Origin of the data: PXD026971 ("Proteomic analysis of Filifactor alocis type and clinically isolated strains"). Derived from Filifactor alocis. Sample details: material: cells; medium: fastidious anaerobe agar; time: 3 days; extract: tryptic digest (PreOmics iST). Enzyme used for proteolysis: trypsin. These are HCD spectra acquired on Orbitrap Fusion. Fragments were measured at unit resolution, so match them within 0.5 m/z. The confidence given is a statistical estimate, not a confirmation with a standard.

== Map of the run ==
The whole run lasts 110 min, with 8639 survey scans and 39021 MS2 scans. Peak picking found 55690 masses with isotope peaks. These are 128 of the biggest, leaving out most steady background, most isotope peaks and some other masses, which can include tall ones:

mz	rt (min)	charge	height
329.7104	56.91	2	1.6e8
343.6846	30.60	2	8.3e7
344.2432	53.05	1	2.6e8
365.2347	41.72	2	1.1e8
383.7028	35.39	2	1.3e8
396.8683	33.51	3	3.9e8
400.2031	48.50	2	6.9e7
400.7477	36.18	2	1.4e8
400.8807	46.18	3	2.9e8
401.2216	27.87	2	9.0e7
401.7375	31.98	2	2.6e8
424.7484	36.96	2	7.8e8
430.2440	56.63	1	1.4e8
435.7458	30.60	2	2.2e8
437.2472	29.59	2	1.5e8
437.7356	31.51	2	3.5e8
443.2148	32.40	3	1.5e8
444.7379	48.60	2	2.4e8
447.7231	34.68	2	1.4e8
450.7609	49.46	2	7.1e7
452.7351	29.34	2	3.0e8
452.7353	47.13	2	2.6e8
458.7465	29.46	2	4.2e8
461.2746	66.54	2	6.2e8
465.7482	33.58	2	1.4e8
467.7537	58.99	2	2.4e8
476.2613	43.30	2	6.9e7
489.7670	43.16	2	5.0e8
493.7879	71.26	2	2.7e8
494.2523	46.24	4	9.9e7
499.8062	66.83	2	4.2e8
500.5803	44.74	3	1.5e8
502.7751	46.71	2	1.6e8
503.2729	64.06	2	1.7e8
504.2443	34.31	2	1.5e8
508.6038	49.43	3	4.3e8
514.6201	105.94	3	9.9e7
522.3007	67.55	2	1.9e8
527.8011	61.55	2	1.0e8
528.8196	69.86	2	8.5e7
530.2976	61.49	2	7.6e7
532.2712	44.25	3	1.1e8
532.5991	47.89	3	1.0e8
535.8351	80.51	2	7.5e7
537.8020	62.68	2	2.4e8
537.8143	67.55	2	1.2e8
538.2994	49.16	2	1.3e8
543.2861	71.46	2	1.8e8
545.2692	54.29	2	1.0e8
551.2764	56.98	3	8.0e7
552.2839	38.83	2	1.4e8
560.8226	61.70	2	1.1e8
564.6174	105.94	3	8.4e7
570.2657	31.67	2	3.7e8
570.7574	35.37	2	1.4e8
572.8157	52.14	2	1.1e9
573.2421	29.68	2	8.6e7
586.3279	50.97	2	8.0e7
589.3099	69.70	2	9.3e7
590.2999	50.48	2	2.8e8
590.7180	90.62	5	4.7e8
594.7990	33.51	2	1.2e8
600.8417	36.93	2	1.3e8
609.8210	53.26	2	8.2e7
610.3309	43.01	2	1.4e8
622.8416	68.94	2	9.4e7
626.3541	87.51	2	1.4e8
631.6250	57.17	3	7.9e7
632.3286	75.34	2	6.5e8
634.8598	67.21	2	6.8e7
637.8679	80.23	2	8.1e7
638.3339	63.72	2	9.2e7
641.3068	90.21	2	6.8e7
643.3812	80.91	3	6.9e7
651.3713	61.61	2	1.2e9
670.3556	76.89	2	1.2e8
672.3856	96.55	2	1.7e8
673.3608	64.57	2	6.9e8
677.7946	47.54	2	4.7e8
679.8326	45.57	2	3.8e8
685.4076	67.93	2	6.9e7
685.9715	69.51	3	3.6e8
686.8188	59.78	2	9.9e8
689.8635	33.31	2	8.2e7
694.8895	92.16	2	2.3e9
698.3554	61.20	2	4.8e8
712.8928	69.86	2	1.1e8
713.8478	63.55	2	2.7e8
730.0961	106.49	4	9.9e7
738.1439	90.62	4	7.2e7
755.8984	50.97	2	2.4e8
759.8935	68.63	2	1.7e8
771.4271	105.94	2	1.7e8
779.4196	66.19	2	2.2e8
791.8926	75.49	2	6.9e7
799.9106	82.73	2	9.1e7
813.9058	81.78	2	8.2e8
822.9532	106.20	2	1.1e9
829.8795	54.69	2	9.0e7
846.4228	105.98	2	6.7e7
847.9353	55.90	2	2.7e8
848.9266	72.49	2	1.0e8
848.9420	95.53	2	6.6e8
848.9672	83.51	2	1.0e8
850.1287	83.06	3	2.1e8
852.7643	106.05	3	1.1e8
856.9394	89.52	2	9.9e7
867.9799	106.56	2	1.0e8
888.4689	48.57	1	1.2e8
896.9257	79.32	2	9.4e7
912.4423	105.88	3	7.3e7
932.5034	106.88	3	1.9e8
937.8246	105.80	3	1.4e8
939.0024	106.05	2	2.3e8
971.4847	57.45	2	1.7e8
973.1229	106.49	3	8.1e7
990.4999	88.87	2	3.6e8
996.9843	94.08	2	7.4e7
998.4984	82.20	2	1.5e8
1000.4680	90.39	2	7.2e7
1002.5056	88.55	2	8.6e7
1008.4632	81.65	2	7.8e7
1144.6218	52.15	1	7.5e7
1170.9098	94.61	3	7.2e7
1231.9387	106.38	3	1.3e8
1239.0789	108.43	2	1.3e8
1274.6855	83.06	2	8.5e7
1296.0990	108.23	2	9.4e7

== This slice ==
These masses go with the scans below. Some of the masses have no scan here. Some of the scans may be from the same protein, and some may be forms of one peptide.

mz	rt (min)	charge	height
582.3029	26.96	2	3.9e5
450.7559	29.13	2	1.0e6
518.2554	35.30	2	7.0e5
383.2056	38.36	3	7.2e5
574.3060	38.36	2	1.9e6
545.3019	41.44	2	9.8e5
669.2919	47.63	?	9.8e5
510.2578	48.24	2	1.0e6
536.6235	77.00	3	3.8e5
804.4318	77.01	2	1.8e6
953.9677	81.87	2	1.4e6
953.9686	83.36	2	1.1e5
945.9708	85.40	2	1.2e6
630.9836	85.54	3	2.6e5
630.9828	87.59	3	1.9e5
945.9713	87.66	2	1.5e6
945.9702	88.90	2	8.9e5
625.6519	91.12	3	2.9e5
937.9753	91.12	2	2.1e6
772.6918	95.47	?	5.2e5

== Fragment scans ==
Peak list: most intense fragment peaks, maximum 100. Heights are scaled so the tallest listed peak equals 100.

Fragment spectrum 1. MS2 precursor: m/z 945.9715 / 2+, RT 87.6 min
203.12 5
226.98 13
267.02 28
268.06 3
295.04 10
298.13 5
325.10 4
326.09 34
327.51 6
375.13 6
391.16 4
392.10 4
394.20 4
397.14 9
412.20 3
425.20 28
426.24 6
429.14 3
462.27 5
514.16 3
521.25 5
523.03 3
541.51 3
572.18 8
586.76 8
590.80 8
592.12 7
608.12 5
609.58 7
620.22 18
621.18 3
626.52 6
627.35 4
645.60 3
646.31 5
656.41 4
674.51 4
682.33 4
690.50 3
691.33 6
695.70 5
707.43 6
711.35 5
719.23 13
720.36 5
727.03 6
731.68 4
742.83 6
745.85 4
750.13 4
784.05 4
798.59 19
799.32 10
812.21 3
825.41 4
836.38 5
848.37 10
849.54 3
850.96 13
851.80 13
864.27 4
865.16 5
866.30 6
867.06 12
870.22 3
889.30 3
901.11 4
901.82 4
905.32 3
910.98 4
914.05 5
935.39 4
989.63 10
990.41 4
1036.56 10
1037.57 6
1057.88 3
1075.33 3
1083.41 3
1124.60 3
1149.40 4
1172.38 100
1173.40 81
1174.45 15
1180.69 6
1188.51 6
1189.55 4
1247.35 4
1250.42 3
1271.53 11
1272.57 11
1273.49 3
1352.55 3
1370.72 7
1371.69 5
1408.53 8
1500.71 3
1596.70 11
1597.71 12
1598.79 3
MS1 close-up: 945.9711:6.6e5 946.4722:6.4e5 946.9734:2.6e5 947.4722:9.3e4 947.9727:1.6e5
Explained peaks: 1172.38 -> y11 | 1173.40 -> y11 isotope | 267.02 -> a2 | 425.20 -> y8(2+) | 620.22 -> b5 | 719.23 -> b6 | 1597.71 -> y15 isotope | 1271.53 -> y12 | 1272.57 -> y12 isotope | 1596.70 -> y15 | 799.32 -> y15(2+) or b7-17 | 295.04 -> b2 | 848.37 -> y8 | 586.76 -> y11(2+) | 1370.72 -> y13 | 592.12 -> a5 | 375.13 -> y3 | 691.33 -> a6 | 720.36 -> b6 isotope | 1371.69 -> y13 isotope | 646.31 -> y6 | 521.25 -> b4 | 462.27 -> y4 | 392.10 -> b3 | 621.18 -> b5 isotope | 849.54 -> y8 isotope | 1352.55 -> y13-18
Best candidate: M[+15.9949]FPEVVPQVSDALSPMK - firm

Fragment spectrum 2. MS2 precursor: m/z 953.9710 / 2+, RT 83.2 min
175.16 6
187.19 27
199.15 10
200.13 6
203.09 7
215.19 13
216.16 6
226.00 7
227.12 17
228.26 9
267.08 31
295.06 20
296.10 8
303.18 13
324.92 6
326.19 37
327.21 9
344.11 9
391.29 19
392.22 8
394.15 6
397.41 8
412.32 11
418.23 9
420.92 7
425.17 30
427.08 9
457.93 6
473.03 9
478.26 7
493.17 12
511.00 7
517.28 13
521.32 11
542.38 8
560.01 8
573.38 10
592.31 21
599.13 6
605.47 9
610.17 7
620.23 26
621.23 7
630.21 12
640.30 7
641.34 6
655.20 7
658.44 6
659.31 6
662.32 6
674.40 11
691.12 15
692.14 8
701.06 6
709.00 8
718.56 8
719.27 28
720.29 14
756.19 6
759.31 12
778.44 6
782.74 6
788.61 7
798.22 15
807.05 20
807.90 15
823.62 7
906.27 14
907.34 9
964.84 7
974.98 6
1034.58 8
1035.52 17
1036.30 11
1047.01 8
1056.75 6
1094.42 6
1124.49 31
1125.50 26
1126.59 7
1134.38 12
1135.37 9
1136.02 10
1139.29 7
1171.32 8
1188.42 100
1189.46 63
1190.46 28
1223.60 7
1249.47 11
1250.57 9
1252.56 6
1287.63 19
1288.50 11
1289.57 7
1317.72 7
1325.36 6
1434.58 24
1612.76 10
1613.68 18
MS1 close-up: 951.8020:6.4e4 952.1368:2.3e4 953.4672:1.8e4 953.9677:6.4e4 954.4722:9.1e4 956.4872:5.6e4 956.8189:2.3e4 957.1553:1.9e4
Compared with scan 1, the neutral mass is about 16.00 Da heavier. Recurring here: scan 1's b2, b5 and b6. Shifted by that mass: scan 1's y3 to 391.29, y4 to 478.26, y6 to 662.32, y11 to 1188.42, y12 to 1287.63.
Explained peaks: 1188.42 -> y11 | 1189.46 -> y11 isotope | 267.08 -> a2 | 719.27 -> b6 | 620.23 -> b5 | 592.31 -> a5 | 295.06 -> b2 | 807.05 -> y15(2+) | 1287.63 -> y12 | 391.29 -> y3 | 1613.68 -> b15 | 720.29 -> b6 isotope | 493.17 -> a4 | 759.31 -> y7-18 | 1288.50 -> y12 isotope | 1612.76 -> y15 | 621.23 -> b5 isotope | 478.26 -> y4 | 662.32 -> y6
Best candidate: M[+15.9949]FPEVVPQVSDALSPM[+15.9949]K - firm

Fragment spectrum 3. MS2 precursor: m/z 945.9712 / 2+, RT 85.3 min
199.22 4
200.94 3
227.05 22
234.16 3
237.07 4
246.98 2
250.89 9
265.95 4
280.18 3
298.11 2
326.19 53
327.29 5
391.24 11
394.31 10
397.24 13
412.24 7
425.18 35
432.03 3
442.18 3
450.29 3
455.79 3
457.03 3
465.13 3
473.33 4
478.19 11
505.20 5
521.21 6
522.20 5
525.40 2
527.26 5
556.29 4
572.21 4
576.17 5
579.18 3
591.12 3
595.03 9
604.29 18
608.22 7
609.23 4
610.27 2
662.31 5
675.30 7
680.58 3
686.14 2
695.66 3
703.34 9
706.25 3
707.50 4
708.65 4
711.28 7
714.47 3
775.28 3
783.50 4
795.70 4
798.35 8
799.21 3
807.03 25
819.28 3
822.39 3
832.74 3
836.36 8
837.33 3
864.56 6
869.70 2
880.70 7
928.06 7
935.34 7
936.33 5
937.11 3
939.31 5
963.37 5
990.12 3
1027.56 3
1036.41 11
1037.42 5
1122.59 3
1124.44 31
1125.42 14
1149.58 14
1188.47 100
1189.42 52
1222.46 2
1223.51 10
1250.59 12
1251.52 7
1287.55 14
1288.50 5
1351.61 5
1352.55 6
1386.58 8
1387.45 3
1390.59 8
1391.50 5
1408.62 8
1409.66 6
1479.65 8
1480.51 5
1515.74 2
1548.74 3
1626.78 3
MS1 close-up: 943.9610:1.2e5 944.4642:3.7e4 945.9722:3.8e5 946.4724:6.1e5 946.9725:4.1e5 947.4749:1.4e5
Relative to scan 2, the neutral mass is about 16.00 Da lighter. The peaks in common include that scan's y3, y4, y6, y11, y12 and y15(2+). Shifted by that mass: that scan's b5 to 604.29, b6 to 703.34.
Explained peaks: 1188.47 -> y11 | 1189.42 -> y11 isotope | 807.03 -> y15(2+) | 604.29 -> b5 | 1287.55 -> y12 | 391.24 -> y3 | 478.19 -> y4 | 703.34 -> b6 | 595.03 -> y11(2+) | 798.35 -> y15-18(2+) or y15-17(2+) | 675.30 -> a6 | 1288.50 -> y12 isotope | 963.37 -> y9 | 662.31 -> y6 | 505.20 -> b4 | 576.17 -> a5 | 1027.56 -> b9 | 1515.74 -> y14
Best candidate: MFPEVVPQVSDALSPM[+15.9949]K - firm

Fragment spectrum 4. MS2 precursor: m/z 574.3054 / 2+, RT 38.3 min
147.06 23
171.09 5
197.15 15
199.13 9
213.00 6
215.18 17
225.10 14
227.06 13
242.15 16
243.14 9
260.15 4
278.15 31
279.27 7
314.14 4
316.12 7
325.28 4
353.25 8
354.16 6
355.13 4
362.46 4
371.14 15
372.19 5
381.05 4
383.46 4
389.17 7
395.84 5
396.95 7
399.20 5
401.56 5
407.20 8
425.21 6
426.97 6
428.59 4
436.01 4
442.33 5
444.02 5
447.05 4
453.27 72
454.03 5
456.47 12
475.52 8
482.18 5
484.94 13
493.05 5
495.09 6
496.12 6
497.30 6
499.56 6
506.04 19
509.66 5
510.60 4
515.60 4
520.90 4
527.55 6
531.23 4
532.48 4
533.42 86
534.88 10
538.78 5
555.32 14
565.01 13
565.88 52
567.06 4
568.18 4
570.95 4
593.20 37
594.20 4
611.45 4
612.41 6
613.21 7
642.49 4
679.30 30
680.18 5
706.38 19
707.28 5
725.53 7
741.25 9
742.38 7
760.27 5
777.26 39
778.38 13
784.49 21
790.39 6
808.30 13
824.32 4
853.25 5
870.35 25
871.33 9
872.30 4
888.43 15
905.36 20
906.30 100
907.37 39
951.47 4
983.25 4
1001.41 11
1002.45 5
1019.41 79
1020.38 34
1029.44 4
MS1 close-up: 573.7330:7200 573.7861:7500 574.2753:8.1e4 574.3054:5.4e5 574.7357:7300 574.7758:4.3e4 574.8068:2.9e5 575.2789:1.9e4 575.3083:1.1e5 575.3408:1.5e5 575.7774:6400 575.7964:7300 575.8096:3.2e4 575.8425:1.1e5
Explained peaks: 906.30 -> y8 | 1019.41 -> y9 | 777.26 -> y7 | 907.37 -> y8 isotope | 593.20 -> y5 | 1020.38 -> y9 isotope | 278.15 -> y2 | 870.35 -> b8 | 147.06 -> y1 | 706.38 -> y6 | 242.15 -> b2 | 371.14 -> b3 | 888.43 -> y8-18 | 555.32 -> b5 | 225.10 -> b2-17 | 778.38 -> y7 isotope | 1001.41 -> b9 | 871.33 -> b8 isotope | 741.25 -> b7 | 407.20 -> y3 | 353.25 -> b3-18 | 425.21 -> b4-17 | 612.41 -> b6 | 372.19 -> b3 isotope | 442.33 -> b4 | 707.28 -> y6 isotope | 760.27 -> y7-17 | 594.20 -> y5 isotope
Best candidate: KLEALGEEMK - firm

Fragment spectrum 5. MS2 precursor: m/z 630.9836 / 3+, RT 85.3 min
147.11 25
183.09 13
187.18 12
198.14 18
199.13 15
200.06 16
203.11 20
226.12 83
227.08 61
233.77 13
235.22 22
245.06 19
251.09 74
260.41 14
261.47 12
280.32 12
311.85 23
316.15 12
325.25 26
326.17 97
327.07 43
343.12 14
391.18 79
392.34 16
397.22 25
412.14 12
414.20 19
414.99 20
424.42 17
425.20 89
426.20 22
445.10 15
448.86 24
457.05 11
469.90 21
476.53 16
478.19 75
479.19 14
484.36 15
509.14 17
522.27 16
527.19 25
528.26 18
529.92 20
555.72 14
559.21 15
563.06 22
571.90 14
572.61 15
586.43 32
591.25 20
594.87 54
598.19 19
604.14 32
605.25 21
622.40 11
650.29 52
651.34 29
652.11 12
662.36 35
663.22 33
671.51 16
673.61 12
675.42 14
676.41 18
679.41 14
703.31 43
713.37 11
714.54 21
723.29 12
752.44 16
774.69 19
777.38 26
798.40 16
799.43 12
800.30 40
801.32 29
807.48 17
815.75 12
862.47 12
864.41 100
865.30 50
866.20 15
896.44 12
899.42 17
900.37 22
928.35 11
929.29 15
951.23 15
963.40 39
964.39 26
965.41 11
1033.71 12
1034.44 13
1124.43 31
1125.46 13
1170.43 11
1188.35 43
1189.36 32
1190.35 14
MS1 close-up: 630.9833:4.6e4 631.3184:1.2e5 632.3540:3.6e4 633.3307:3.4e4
Same neutral mass as scan 3, in a different charge state and at about the same time. Recurring here: scan 3's b5, b6, y3, y4, y6, y9 and y11(2+).
Explained peaks: 864.41 -> y8 | 391.18 -> y3 | 478.19 -> y4 | 251.09 -> a2 | 594.87 -> y11(2+) | 865.30 -> y8 isotope | 703.31 -> b6 | 800.30 -> b7 | 963.40 -> y9 | 662.36 -> y6 | 604.14 -> b5 | 964.39 -> y9 isotope | 777.38 -> y7 | 147.11 -> y1 | 591.25 -> y5 | 392.34 -> y3 isotope | 479.19 -> y4 isotope | 928.35 -> b8
Best candidate: MFPEVVPQVSDALSPM[+15.9949]K - firm

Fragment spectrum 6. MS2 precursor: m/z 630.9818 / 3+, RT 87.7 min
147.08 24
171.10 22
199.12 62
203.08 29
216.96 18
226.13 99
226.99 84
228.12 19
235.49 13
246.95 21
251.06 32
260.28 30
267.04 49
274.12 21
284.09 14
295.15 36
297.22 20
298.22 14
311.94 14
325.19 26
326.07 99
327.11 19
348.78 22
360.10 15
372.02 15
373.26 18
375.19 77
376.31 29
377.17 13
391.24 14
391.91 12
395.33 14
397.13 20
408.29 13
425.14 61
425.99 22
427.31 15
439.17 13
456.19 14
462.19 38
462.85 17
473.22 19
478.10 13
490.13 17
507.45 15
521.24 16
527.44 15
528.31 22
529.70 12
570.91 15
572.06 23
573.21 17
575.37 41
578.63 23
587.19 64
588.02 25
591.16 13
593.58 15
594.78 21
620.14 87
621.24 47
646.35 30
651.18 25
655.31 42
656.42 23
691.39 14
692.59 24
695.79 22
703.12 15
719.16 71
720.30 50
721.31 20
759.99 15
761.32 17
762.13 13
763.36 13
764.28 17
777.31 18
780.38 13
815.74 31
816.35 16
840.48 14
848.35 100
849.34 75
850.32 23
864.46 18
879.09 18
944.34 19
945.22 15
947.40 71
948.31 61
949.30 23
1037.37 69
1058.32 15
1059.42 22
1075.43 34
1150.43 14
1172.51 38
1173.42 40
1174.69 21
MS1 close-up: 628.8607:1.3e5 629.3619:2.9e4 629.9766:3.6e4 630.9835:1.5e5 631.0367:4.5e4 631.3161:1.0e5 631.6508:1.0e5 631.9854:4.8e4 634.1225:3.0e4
Same neutral mass as scan 1, at another charge and at about the same time. The peaks in common include that scan's b6, y3, y4, y6, y8, y8(2+), y11 and y11(2+).
Explained peaks: 848.35 -> y8 | 620.14 -> b5 | 375.19 -> y3 | 947.40 -> y9 | 719.16 -> b6 | 587.19 -> y11(2+) | 425.14 -> y8(2+) | 267.04 -> a2 | 621.24 -> b5 isotope | 575.37 -> y5 | 462.19 -> y4 | 1172.51 -> y11 | 295.15 -> b2 | 1075.43 -> y10 | 646.35 -> y6 | 147.08 -> y1 | 944.34 -> b8 | 761.32 -> y7 | 521.24 -> b4 | 816.35 -> b7
Best candidate: M[+15.9949]FPEVVPQVSDALSPMK - firm

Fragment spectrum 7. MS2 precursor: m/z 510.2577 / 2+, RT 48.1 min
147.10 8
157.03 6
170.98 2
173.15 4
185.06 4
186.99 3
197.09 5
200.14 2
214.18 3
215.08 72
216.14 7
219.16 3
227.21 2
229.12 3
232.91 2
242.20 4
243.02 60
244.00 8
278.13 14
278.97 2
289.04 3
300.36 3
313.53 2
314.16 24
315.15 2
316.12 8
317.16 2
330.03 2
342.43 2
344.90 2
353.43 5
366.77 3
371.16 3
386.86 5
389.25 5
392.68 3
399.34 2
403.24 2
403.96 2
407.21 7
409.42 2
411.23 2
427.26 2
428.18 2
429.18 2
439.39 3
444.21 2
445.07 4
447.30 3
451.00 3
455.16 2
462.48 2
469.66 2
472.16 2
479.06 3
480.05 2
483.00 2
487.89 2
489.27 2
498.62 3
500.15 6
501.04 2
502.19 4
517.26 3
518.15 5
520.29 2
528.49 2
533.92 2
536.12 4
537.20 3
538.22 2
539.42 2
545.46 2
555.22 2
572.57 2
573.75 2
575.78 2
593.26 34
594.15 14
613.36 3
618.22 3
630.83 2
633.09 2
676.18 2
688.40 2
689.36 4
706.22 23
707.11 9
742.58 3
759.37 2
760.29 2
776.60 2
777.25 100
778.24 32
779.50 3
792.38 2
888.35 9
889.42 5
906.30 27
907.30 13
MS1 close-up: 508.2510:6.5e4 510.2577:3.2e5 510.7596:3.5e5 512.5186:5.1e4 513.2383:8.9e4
Against scan 4, the neutral mass is about 128.10 Da lighter. The peaks in common include that scan's y1, y2, y3, y5, y6, y7 and y8. Moved by the same mass: scan 4's b3 to 243.02 (b2 here), b4 to 314.16 (b3 here), b5 to 427.26 (b4 here), b7 to 613.36 (b6 here).
Explained peaks: 777.25 -> y7 | 215.08 -> a2 | 243.02 -> b2 | 593.26 -> y5 | 778.24 -> y7 isotope | 906.30 -> y8 | 314.16 -> b3 | 706.22 -> y6 | 278.13 -> y2 | 594.15 -> y5 isotope | 907.30 -> y8 isotope | 707.11 -> y6 isotope | 888.35 -> y8-18 | 147.10 -> y1 | 407.21 -> y3 | 518.15 -> y4-18 | 536.12 -> y4 | 613.36 -> b6 | 759.37 -> y7-18 | 688.40 -> y6-18 | 427.26 -> b4
Best candidate: LEALGEEMK - firm

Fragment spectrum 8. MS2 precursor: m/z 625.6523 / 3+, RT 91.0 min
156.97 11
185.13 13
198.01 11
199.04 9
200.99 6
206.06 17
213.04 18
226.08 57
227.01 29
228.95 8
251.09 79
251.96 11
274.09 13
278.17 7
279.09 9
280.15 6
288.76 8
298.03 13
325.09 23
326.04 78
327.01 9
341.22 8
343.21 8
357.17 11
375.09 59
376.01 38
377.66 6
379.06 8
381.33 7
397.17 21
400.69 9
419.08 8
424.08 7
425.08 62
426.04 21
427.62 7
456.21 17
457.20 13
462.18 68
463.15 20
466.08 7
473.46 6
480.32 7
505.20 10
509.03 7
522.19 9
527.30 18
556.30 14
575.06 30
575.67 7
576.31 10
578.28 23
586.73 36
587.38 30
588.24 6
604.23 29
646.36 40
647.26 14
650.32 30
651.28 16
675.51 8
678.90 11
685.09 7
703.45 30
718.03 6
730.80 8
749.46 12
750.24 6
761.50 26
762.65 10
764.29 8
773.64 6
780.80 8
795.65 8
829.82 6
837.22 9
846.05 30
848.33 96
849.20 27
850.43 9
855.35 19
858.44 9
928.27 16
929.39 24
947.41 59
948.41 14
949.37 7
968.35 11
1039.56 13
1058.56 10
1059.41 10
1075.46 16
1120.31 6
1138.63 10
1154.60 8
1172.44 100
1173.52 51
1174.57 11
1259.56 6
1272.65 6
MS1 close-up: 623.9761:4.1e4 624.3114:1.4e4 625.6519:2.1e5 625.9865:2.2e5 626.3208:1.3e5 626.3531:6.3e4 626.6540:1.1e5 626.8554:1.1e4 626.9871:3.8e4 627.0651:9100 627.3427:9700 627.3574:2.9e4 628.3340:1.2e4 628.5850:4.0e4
Against scan 6, this peptide measures about 15.99 Da lighter. Shared peaks include scan 6's y6, y7, y8, y8(2+), y9, y10, y11 and y11(2+). Shifted by that mass: that scan's b2 to 279.09, b4 to 505.20, b5 to 604.23, b6 to 703.45, b8 to 928.27.
Explained peaks: 1172.44 -> y11 | 848.33 -> y8 | 251.09 -> a2 | 462.18 -> y4 | 425.08 -> y8(2+) | 375.09 -> y3 | 947.41 -> y9 | 1173.52 -> y11 isotope | 646.36 -> y6 | 586.73 -> y11(2+) | 575.06 -> y5 | 703.45 -> b6 | 604.23 -> b5 | 849.20 -> y8 isotope | 761.50 -> y7 | 463.15 -> y4 isotope | 1075.46 -> y10 | 928.27 -> b8 | 647.26 -> y6 isotope | 948.41 -> y9 isotope | 357.17 -> y3-18 | 762.65 -> y7 isotope | 505.20 -> b4 | 279.09 -> b2 | 381.33 -> y7(2+) | 278.17 -> y2
Best candidate: MFPEVVPQVSDALSPMK - firm

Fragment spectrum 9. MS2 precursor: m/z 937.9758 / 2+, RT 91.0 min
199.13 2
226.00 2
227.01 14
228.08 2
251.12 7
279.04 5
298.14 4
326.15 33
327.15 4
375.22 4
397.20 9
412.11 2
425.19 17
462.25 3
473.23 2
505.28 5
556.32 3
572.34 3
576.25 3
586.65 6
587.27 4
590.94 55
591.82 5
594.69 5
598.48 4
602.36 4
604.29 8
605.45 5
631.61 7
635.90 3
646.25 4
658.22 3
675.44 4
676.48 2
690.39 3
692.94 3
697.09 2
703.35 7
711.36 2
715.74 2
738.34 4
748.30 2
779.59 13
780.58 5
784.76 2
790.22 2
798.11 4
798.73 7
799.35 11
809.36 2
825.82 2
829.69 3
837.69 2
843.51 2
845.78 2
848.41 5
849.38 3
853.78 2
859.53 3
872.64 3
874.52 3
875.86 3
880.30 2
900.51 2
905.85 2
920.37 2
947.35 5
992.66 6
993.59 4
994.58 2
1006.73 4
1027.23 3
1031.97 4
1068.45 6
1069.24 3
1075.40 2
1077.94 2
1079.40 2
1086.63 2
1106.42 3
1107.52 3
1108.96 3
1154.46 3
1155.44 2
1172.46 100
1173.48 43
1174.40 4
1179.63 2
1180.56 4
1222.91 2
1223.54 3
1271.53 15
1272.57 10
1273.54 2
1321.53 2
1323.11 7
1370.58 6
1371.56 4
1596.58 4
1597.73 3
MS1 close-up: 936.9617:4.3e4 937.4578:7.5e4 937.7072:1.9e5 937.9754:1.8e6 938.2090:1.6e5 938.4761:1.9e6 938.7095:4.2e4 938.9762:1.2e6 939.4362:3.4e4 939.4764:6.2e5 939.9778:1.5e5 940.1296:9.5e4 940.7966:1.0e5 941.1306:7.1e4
The same neutral mass as scan 8, in a different charge state and at about the same time. Recurring here: that scan's y3, y4, y6, y8, y8(2+), y9, y10 and y11.
Explained peaks: 1172.46 -> y11 | 1173.48 -> y11 isotope | 425.19 -> y8(2+) | 1271.53 -> y12 | 799.35 -> y15(2+) | 1272.57 -> y12 isotope | 604.29 -> b5 | 251.12 -> a2 | 703.35 -> b6 | 1370.58 -> y13 | 848.41 -> y8 | 505.28 -> b4 | 947.35 -> y9 | 279.04 -> b2 | 375.22 -> y3 | 1371.56 -> y13 isotope | 646.25 -> y6 | 462.25 -> y4 | 576.25 -> a5 | 1154.46 -> y11-18 | 849.38 -> y8 isotope | 1075.40 -> y10
Best candidate: MFPEVVPQVSDALSPMK - firm

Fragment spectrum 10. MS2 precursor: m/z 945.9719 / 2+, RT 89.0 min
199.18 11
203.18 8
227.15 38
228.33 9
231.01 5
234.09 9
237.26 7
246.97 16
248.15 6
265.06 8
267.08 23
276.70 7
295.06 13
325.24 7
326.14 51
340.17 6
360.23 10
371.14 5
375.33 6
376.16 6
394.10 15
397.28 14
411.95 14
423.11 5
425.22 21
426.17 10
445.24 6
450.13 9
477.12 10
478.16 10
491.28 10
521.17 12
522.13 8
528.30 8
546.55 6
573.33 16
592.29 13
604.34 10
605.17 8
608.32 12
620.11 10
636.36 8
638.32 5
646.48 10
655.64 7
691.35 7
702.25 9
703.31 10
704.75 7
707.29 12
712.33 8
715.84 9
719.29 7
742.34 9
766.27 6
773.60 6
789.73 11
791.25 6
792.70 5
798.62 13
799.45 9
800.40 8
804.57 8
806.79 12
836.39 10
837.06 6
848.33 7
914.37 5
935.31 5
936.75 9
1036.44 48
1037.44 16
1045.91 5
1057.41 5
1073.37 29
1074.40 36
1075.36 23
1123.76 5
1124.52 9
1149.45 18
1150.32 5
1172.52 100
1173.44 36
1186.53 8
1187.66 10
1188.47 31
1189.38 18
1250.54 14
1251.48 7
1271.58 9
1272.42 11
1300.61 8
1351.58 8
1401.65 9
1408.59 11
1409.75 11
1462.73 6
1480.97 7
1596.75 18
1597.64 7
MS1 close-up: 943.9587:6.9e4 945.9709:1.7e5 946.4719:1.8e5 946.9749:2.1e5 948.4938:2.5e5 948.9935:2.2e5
The same precursor as scan 1. Recurring here: scan 1's b5, b6, y3, y6, y8, y11, y12 and y15.
Explained peaks: 1172.52 -> y11 | 1173.44 -> y11 isotope | 267.08 -> a2 | 1596.75 -> y15 | 295.06 -> b2 | 592.29 -> a5 | 521.17 -> b4 | 646.48 -> y6 | 620.11 -> b5 | 936.75 -> p-18(2+) | 1271.58 -> y12 | 636.36 -> y12(2+) | 691.35 -> a6 | 1597.64 -> y15 isotope | 719.29 -> b6 | 848.33 -> y8 | 375.33 -> y3 | 445.24 -> y4-17 | 1057.41 -> y10-18
Best candidate: M[+15.9949]FPEVVPQVSDALSPMK - firm

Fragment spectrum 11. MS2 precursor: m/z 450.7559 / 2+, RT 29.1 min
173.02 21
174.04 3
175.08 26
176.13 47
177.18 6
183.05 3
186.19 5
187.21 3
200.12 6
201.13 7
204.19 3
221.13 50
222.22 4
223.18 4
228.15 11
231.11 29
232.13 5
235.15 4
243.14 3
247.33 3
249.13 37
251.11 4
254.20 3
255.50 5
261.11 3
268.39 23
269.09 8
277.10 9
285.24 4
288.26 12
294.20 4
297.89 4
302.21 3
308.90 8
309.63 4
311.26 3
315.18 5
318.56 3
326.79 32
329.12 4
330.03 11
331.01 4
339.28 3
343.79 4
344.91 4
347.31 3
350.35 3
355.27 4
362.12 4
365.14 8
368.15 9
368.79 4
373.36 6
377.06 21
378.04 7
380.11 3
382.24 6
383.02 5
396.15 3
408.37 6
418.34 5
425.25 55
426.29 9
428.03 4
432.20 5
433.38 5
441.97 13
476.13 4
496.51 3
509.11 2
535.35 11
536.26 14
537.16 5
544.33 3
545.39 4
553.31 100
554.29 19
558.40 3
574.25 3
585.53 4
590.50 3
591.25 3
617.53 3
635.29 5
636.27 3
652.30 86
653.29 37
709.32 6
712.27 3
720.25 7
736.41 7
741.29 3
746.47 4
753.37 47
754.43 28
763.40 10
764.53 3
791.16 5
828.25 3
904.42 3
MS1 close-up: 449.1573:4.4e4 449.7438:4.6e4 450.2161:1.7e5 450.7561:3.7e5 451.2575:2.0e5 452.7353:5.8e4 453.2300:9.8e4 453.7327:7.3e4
Explained peaks: 553.31 -> y4 | 652.30 -> y5 | 425.25 -> y3 | 221.13 -> a2 | 753.37 -> y6 | 653.29 -> y5 isotope | 249.13 -> b2 | 326.79 -> y5(2+) | 231.11 -> b2-18 | 754.43 -> y6 isotope | 175.08 -> y1 | 554.29 -> y4 isotope | 536.26 -> y4-17 | 441.97 -> p-18(2+) | 288.26 -> y2 | 535.35 -> y4-18 | 330.03 -> b3-18 | 277.10 -> y4(2+) | 426.29 -> y3 isotope | 736.41 -> y6-17 | 709.32 -> b6-17 | 537.16 -> y4-17 isotope
Best candidate: FTVQHIR - firm

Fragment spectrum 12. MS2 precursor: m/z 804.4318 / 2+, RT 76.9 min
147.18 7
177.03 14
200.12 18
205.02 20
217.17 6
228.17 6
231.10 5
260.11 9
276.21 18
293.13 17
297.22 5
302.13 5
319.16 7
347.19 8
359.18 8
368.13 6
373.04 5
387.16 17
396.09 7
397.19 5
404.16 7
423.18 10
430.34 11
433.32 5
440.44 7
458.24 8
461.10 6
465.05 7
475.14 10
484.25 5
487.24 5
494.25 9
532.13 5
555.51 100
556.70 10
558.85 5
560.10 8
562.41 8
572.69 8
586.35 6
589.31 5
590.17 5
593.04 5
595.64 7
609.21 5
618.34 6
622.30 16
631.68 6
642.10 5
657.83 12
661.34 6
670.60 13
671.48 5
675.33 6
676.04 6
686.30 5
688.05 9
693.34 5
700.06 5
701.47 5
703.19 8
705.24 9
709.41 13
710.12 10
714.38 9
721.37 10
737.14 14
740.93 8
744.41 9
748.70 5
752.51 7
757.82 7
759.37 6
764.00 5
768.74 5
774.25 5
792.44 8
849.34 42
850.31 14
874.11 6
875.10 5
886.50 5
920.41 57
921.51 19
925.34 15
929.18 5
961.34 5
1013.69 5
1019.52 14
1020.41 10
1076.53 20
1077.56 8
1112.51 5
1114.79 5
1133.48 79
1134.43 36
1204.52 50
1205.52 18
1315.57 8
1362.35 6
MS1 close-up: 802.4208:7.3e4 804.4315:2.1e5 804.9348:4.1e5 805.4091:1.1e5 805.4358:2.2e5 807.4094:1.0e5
Explained peaks: 1133.48 -> y12 | 920.41 -> y9 | 1204.52 -> y13 | 849.34 -> y8 | 1134.43 -> y12 isotope | 205.02 -> b2 | 1076.53 -> y11 | 921.51 -> y9 isotope | 276.21 -> b3 | 1205.52 -> y13 isotope | 387.16 -> b4-17 | 622.30 -> y5 | 1019.52 -> y10 | 850.31 -> y8 isotope | 177.03 -> a2 | 721.37 -> y6 | 1020.41 -> y10 isotope | 475.14 -> b5 | 423.18 -> y3 | 260.11 -> y2 | 494.25 -> y4 | 1077.56 -> y11 isotope | 458.24 -> b5-17 | 1315.57 -> y14-17 | 792.44 -> y7 | 147.18 -> y1 | 404.16 -> b4 | 759.37 -> b9 | 532.13 -> b6 | 589.31 -> b7
Best candidate: GFAQAGGVAGAVQAYIK - firm

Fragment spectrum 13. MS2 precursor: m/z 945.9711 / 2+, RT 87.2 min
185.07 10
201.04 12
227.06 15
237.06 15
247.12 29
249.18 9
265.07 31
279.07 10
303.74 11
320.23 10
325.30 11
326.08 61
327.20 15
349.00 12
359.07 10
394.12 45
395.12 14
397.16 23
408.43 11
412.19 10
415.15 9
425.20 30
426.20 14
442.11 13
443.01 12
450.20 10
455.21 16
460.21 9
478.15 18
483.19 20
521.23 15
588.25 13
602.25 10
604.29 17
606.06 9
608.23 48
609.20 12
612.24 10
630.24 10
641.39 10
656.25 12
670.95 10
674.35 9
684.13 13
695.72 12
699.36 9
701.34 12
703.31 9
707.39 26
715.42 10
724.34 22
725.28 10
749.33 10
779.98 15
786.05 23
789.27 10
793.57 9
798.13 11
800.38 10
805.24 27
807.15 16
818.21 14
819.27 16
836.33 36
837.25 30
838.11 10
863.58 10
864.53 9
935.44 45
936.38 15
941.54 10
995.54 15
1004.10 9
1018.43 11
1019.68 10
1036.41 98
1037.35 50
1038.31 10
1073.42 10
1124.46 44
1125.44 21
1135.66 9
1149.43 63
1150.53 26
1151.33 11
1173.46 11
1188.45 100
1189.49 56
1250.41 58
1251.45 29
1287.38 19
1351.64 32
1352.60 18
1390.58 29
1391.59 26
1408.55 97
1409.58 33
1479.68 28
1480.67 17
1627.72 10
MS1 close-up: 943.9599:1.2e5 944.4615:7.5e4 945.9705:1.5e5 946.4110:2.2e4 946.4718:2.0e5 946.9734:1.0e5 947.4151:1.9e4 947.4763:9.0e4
The same precursor as scan 3, but 2 min later. Shared peaks include scan 3's b5, b6, y4, y11 and y15(2+).
Explained peaks: 1188.45 -> y11 | 1189.49 -> y11 isotope | 478.15 -> y4 | 604.29 -> b5 | 807.15 -> y15(2+) | 279.07 -> b2 | 800.38 -> b7 | 460.21 -> y4-18 | 703.31 -> b6
Best candidate: MFPEVVPQVSDALSPM[+15.9949]K - good

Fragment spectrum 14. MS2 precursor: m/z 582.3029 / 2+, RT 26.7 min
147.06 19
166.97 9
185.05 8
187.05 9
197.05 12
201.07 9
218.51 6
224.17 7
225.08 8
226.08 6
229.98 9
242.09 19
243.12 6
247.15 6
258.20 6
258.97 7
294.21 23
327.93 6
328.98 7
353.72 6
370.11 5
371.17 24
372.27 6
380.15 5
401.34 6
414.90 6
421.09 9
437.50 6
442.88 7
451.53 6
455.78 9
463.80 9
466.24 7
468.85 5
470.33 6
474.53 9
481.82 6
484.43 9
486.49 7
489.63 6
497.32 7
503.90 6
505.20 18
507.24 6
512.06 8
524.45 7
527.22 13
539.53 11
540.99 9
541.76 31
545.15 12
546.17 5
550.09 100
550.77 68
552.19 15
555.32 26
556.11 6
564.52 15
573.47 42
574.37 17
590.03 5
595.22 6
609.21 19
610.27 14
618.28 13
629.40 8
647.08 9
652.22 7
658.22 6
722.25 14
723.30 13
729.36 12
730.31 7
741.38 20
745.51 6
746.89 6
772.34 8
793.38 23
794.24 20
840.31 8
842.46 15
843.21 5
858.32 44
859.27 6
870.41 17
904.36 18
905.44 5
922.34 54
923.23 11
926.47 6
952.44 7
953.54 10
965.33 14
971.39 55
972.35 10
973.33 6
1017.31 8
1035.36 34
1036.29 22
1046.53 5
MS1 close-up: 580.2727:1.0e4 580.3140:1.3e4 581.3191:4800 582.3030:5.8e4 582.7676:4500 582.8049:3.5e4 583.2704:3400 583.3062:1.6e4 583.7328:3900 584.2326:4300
Against scan 4, this peptide measures about 16.00 Da heavier. Shared peaks include that scan's b2, b3, b5, b7, b8 and y1. Shifted by that mass: that scan's y2 to 294.21, y5 to 609.21, y6 to 722.25, y7 to 793.38, y8 to 922.34.
Explained peaks: 922.34 -> y8 | 573.47 -> p-18(2+) | 1035.36 -> y9 | 555.32 -> b5 | 371.17 -> b3 | 294.21 -> y2 | 793.38 -> y7 | 1036.29 -> y9 isotope | 741.38 -> b7 | 147.06 -> y1 | 609.21 -> y5 | 242.09 -> b2 | 904.36 -> y8-18 | 870.41 -> b8 | 842.46 -> a8 | 552.19 -> y4 | 722.25 -> y6 | 923.23 -> y8 isotope | 225.08 -> b2-17 | 224.17 -> b2-18 | 372.27 -> b3 isotope | 595.22 -> b6-17
Best candidate: KLEALGEEM[+15.9949]K - firm

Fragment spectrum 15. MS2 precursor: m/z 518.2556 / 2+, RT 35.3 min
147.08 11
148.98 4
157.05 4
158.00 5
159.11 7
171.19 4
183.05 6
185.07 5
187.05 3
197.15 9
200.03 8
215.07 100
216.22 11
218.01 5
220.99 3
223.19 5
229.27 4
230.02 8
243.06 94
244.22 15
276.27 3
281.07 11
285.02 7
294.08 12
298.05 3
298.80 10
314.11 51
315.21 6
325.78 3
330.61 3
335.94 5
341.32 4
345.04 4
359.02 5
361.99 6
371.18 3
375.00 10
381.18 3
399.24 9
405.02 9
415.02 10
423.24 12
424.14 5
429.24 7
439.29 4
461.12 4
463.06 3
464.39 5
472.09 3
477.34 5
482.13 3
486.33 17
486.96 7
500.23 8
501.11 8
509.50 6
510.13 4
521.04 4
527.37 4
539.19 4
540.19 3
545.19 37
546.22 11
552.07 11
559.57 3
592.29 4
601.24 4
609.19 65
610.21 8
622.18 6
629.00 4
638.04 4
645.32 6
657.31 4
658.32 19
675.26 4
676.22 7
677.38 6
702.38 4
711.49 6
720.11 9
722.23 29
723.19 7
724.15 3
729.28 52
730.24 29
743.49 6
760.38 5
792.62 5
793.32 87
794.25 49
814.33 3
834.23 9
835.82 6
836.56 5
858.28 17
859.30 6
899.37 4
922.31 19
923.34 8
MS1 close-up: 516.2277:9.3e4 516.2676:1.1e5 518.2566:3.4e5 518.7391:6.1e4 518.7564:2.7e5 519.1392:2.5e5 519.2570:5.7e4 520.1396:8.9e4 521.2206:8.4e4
Compared with scan 7, the neutral mass is about 16.00 Da heavier. The peaks in common include that scan's b2, b3 and y1. Moved by the same mass: scan 7's y2 to 294.08, y3 to 423.24, y4 to 552.07, y5 to 609.19, y6 to 722.23.
Explained peaks: 215.07 -> a2 | 243.06 -> b2 | 793.32 -> y7 | 609.19 -> y5 | 314.11 -> b3 | 794.25 -> y7 isotope | 722.23 -> y6 | 922.31 -> y8 | 423.24 -> y3 | 294.08 -> y2 | 147.08 -> y1 | 552.07 -> y4 | 399.24 -> a4 | 405.02 -> y3-18 | 610.21 -> y5 isotope | 923.34 -> y8 isotope | 723.19 -> y6 isotope
Best candidate: LEALGEEM[+15.9949]K - firm

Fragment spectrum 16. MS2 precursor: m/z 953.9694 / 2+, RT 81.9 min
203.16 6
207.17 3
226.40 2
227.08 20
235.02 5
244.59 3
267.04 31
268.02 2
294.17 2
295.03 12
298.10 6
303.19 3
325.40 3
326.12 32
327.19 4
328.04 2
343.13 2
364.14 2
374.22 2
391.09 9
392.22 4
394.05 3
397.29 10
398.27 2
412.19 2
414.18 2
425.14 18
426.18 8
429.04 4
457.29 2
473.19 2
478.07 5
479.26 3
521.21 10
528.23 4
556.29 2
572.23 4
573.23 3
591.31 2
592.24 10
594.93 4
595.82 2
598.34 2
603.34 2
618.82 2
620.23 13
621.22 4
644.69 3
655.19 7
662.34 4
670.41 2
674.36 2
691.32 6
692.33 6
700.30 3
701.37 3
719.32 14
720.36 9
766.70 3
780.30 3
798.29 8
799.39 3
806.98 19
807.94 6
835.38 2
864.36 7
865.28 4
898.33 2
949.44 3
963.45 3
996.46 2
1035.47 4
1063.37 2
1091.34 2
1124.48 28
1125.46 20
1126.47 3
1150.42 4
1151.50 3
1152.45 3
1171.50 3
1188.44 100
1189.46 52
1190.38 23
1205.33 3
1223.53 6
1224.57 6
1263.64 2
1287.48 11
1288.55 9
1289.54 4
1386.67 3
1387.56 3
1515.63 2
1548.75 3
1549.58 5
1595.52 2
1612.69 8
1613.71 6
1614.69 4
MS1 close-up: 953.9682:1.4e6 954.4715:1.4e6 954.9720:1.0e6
Same precursor as scan 2. The peaks in common include scan 2's b6, y3, y4, y6, y11, y12, y15 and y15(2+).
Explained peaks: 1188.44 -> y11 | 1189.46 -> y11 isotope | 267.04 -> a2 | 806.98 -> y15(2+) | 719.32 -> b6 | 620.23 -> b5 | 295.03 -> b2 | 1287.48 -> y12 | 592.24 -> a5 | 521.21 -> b4 | 1288.55 -> y12 isotope | 391.09 -> y3 | 798.29 -> b7-18 | 1612.69 -> y15 | 864.36 -> y8 | 691.32 -> a6 | 478.07 -> y4 | 662.34 -> y6 | 865.28 -> y8 isotope | 621.22 -> b5 isotope | 1171.50 -> y11-17 | 1386.67 -> y13 | 799.39 -> b7-18 isotope | 963.45 -> y9 | 1387.56 -> y13 isotope | 591.31 -> y5 | 1515.63 -> y14 | 1091.34 -> y10 | 364.14 -> a3 | 294.17 -> y2
Best candidate: M[+15.9949]FPEVVPQVSDALSPM[+15.9949]K - firm

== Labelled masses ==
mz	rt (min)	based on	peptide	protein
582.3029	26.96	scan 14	KLEALGEEM[+15.9949]K	4Fe-4S binding domain protein (D6GSP3)
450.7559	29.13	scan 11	FTVQHIR	4Fe-4S binding domain protein (D6GSP3)
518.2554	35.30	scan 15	LEALGEEM[+15.9949]K	4Fe-4S binding domain protein (D6GSP3)
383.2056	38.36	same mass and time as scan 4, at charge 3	KLEALGEEMK	4Fe-4S binding domain protein (D6GSP3)
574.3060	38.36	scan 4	KLEALGEEMK	4Fe-4S binding domain protein (D6GSP3)
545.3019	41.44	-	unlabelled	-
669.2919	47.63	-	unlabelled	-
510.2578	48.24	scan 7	LEALGEEMK	4Fe-4S binding domain protein (D6GSP3)
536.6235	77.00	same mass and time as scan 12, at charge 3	GFAQAGGVAGAVQAYIK	4Fe-4S binding domain protein (D6GSP3)
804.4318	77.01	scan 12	GFAQAGGVAGAVQAYIK	4Fe-4S binding domain protein (D6GSP3)
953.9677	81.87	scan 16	M[+15.9949]FPEVVPQVSDALSPM[+15.9949]K	4Fe-4S binding domain protein (D6GSP3)
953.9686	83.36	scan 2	M[+15.9949]FPEVVPQVSDALSPM[+15.9949]K	4Fe-4S binding domain protein (D6GSP3)
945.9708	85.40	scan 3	MFPEVVPQVSDALSPM[+15.9949]K	4Fe-4S binding domain protein (D6GSP3)
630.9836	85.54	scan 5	MFPEVVPQVSDALSPM[+15.9949]K	4Fe-4S binding domain protein (D6GSP3)
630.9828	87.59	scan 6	M[+15.9949]FPEVVPQVSDALSPMK	4Fe-4S binding domain protein (D6GSP3)
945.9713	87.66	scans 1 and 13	M[+15.9949]FPEVVPQVSDALSPMK	4Fe-4S binding domain protein (D6GSP3)
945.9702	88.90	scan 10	M[+15.9949]FPEVVPQVSDALSPMK	4Fe-4S binding domain protein (D6GSP3)
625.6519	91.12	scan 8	MFPEVVPQVSDALSPMK	4Fe-4S binding domain protein (D6GSP3)
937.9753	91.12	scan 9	MFPEVVPQVSDALSPMK	4Fe-4S binding domain protein (D6GSP3)
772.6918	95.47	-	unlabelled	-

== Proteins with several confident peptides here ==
- Scans 1, 2, 3, 4, 5, 6, 7, 8, 9, 10, 11, 12, 13, 14, 15 and 16: 5 peptides of 4Fe-4S binding domain protein (HMPREF0389_01130, D6GSP3). These scans cover residues 309-332, 350-359 and 400-416 of its 498 residues.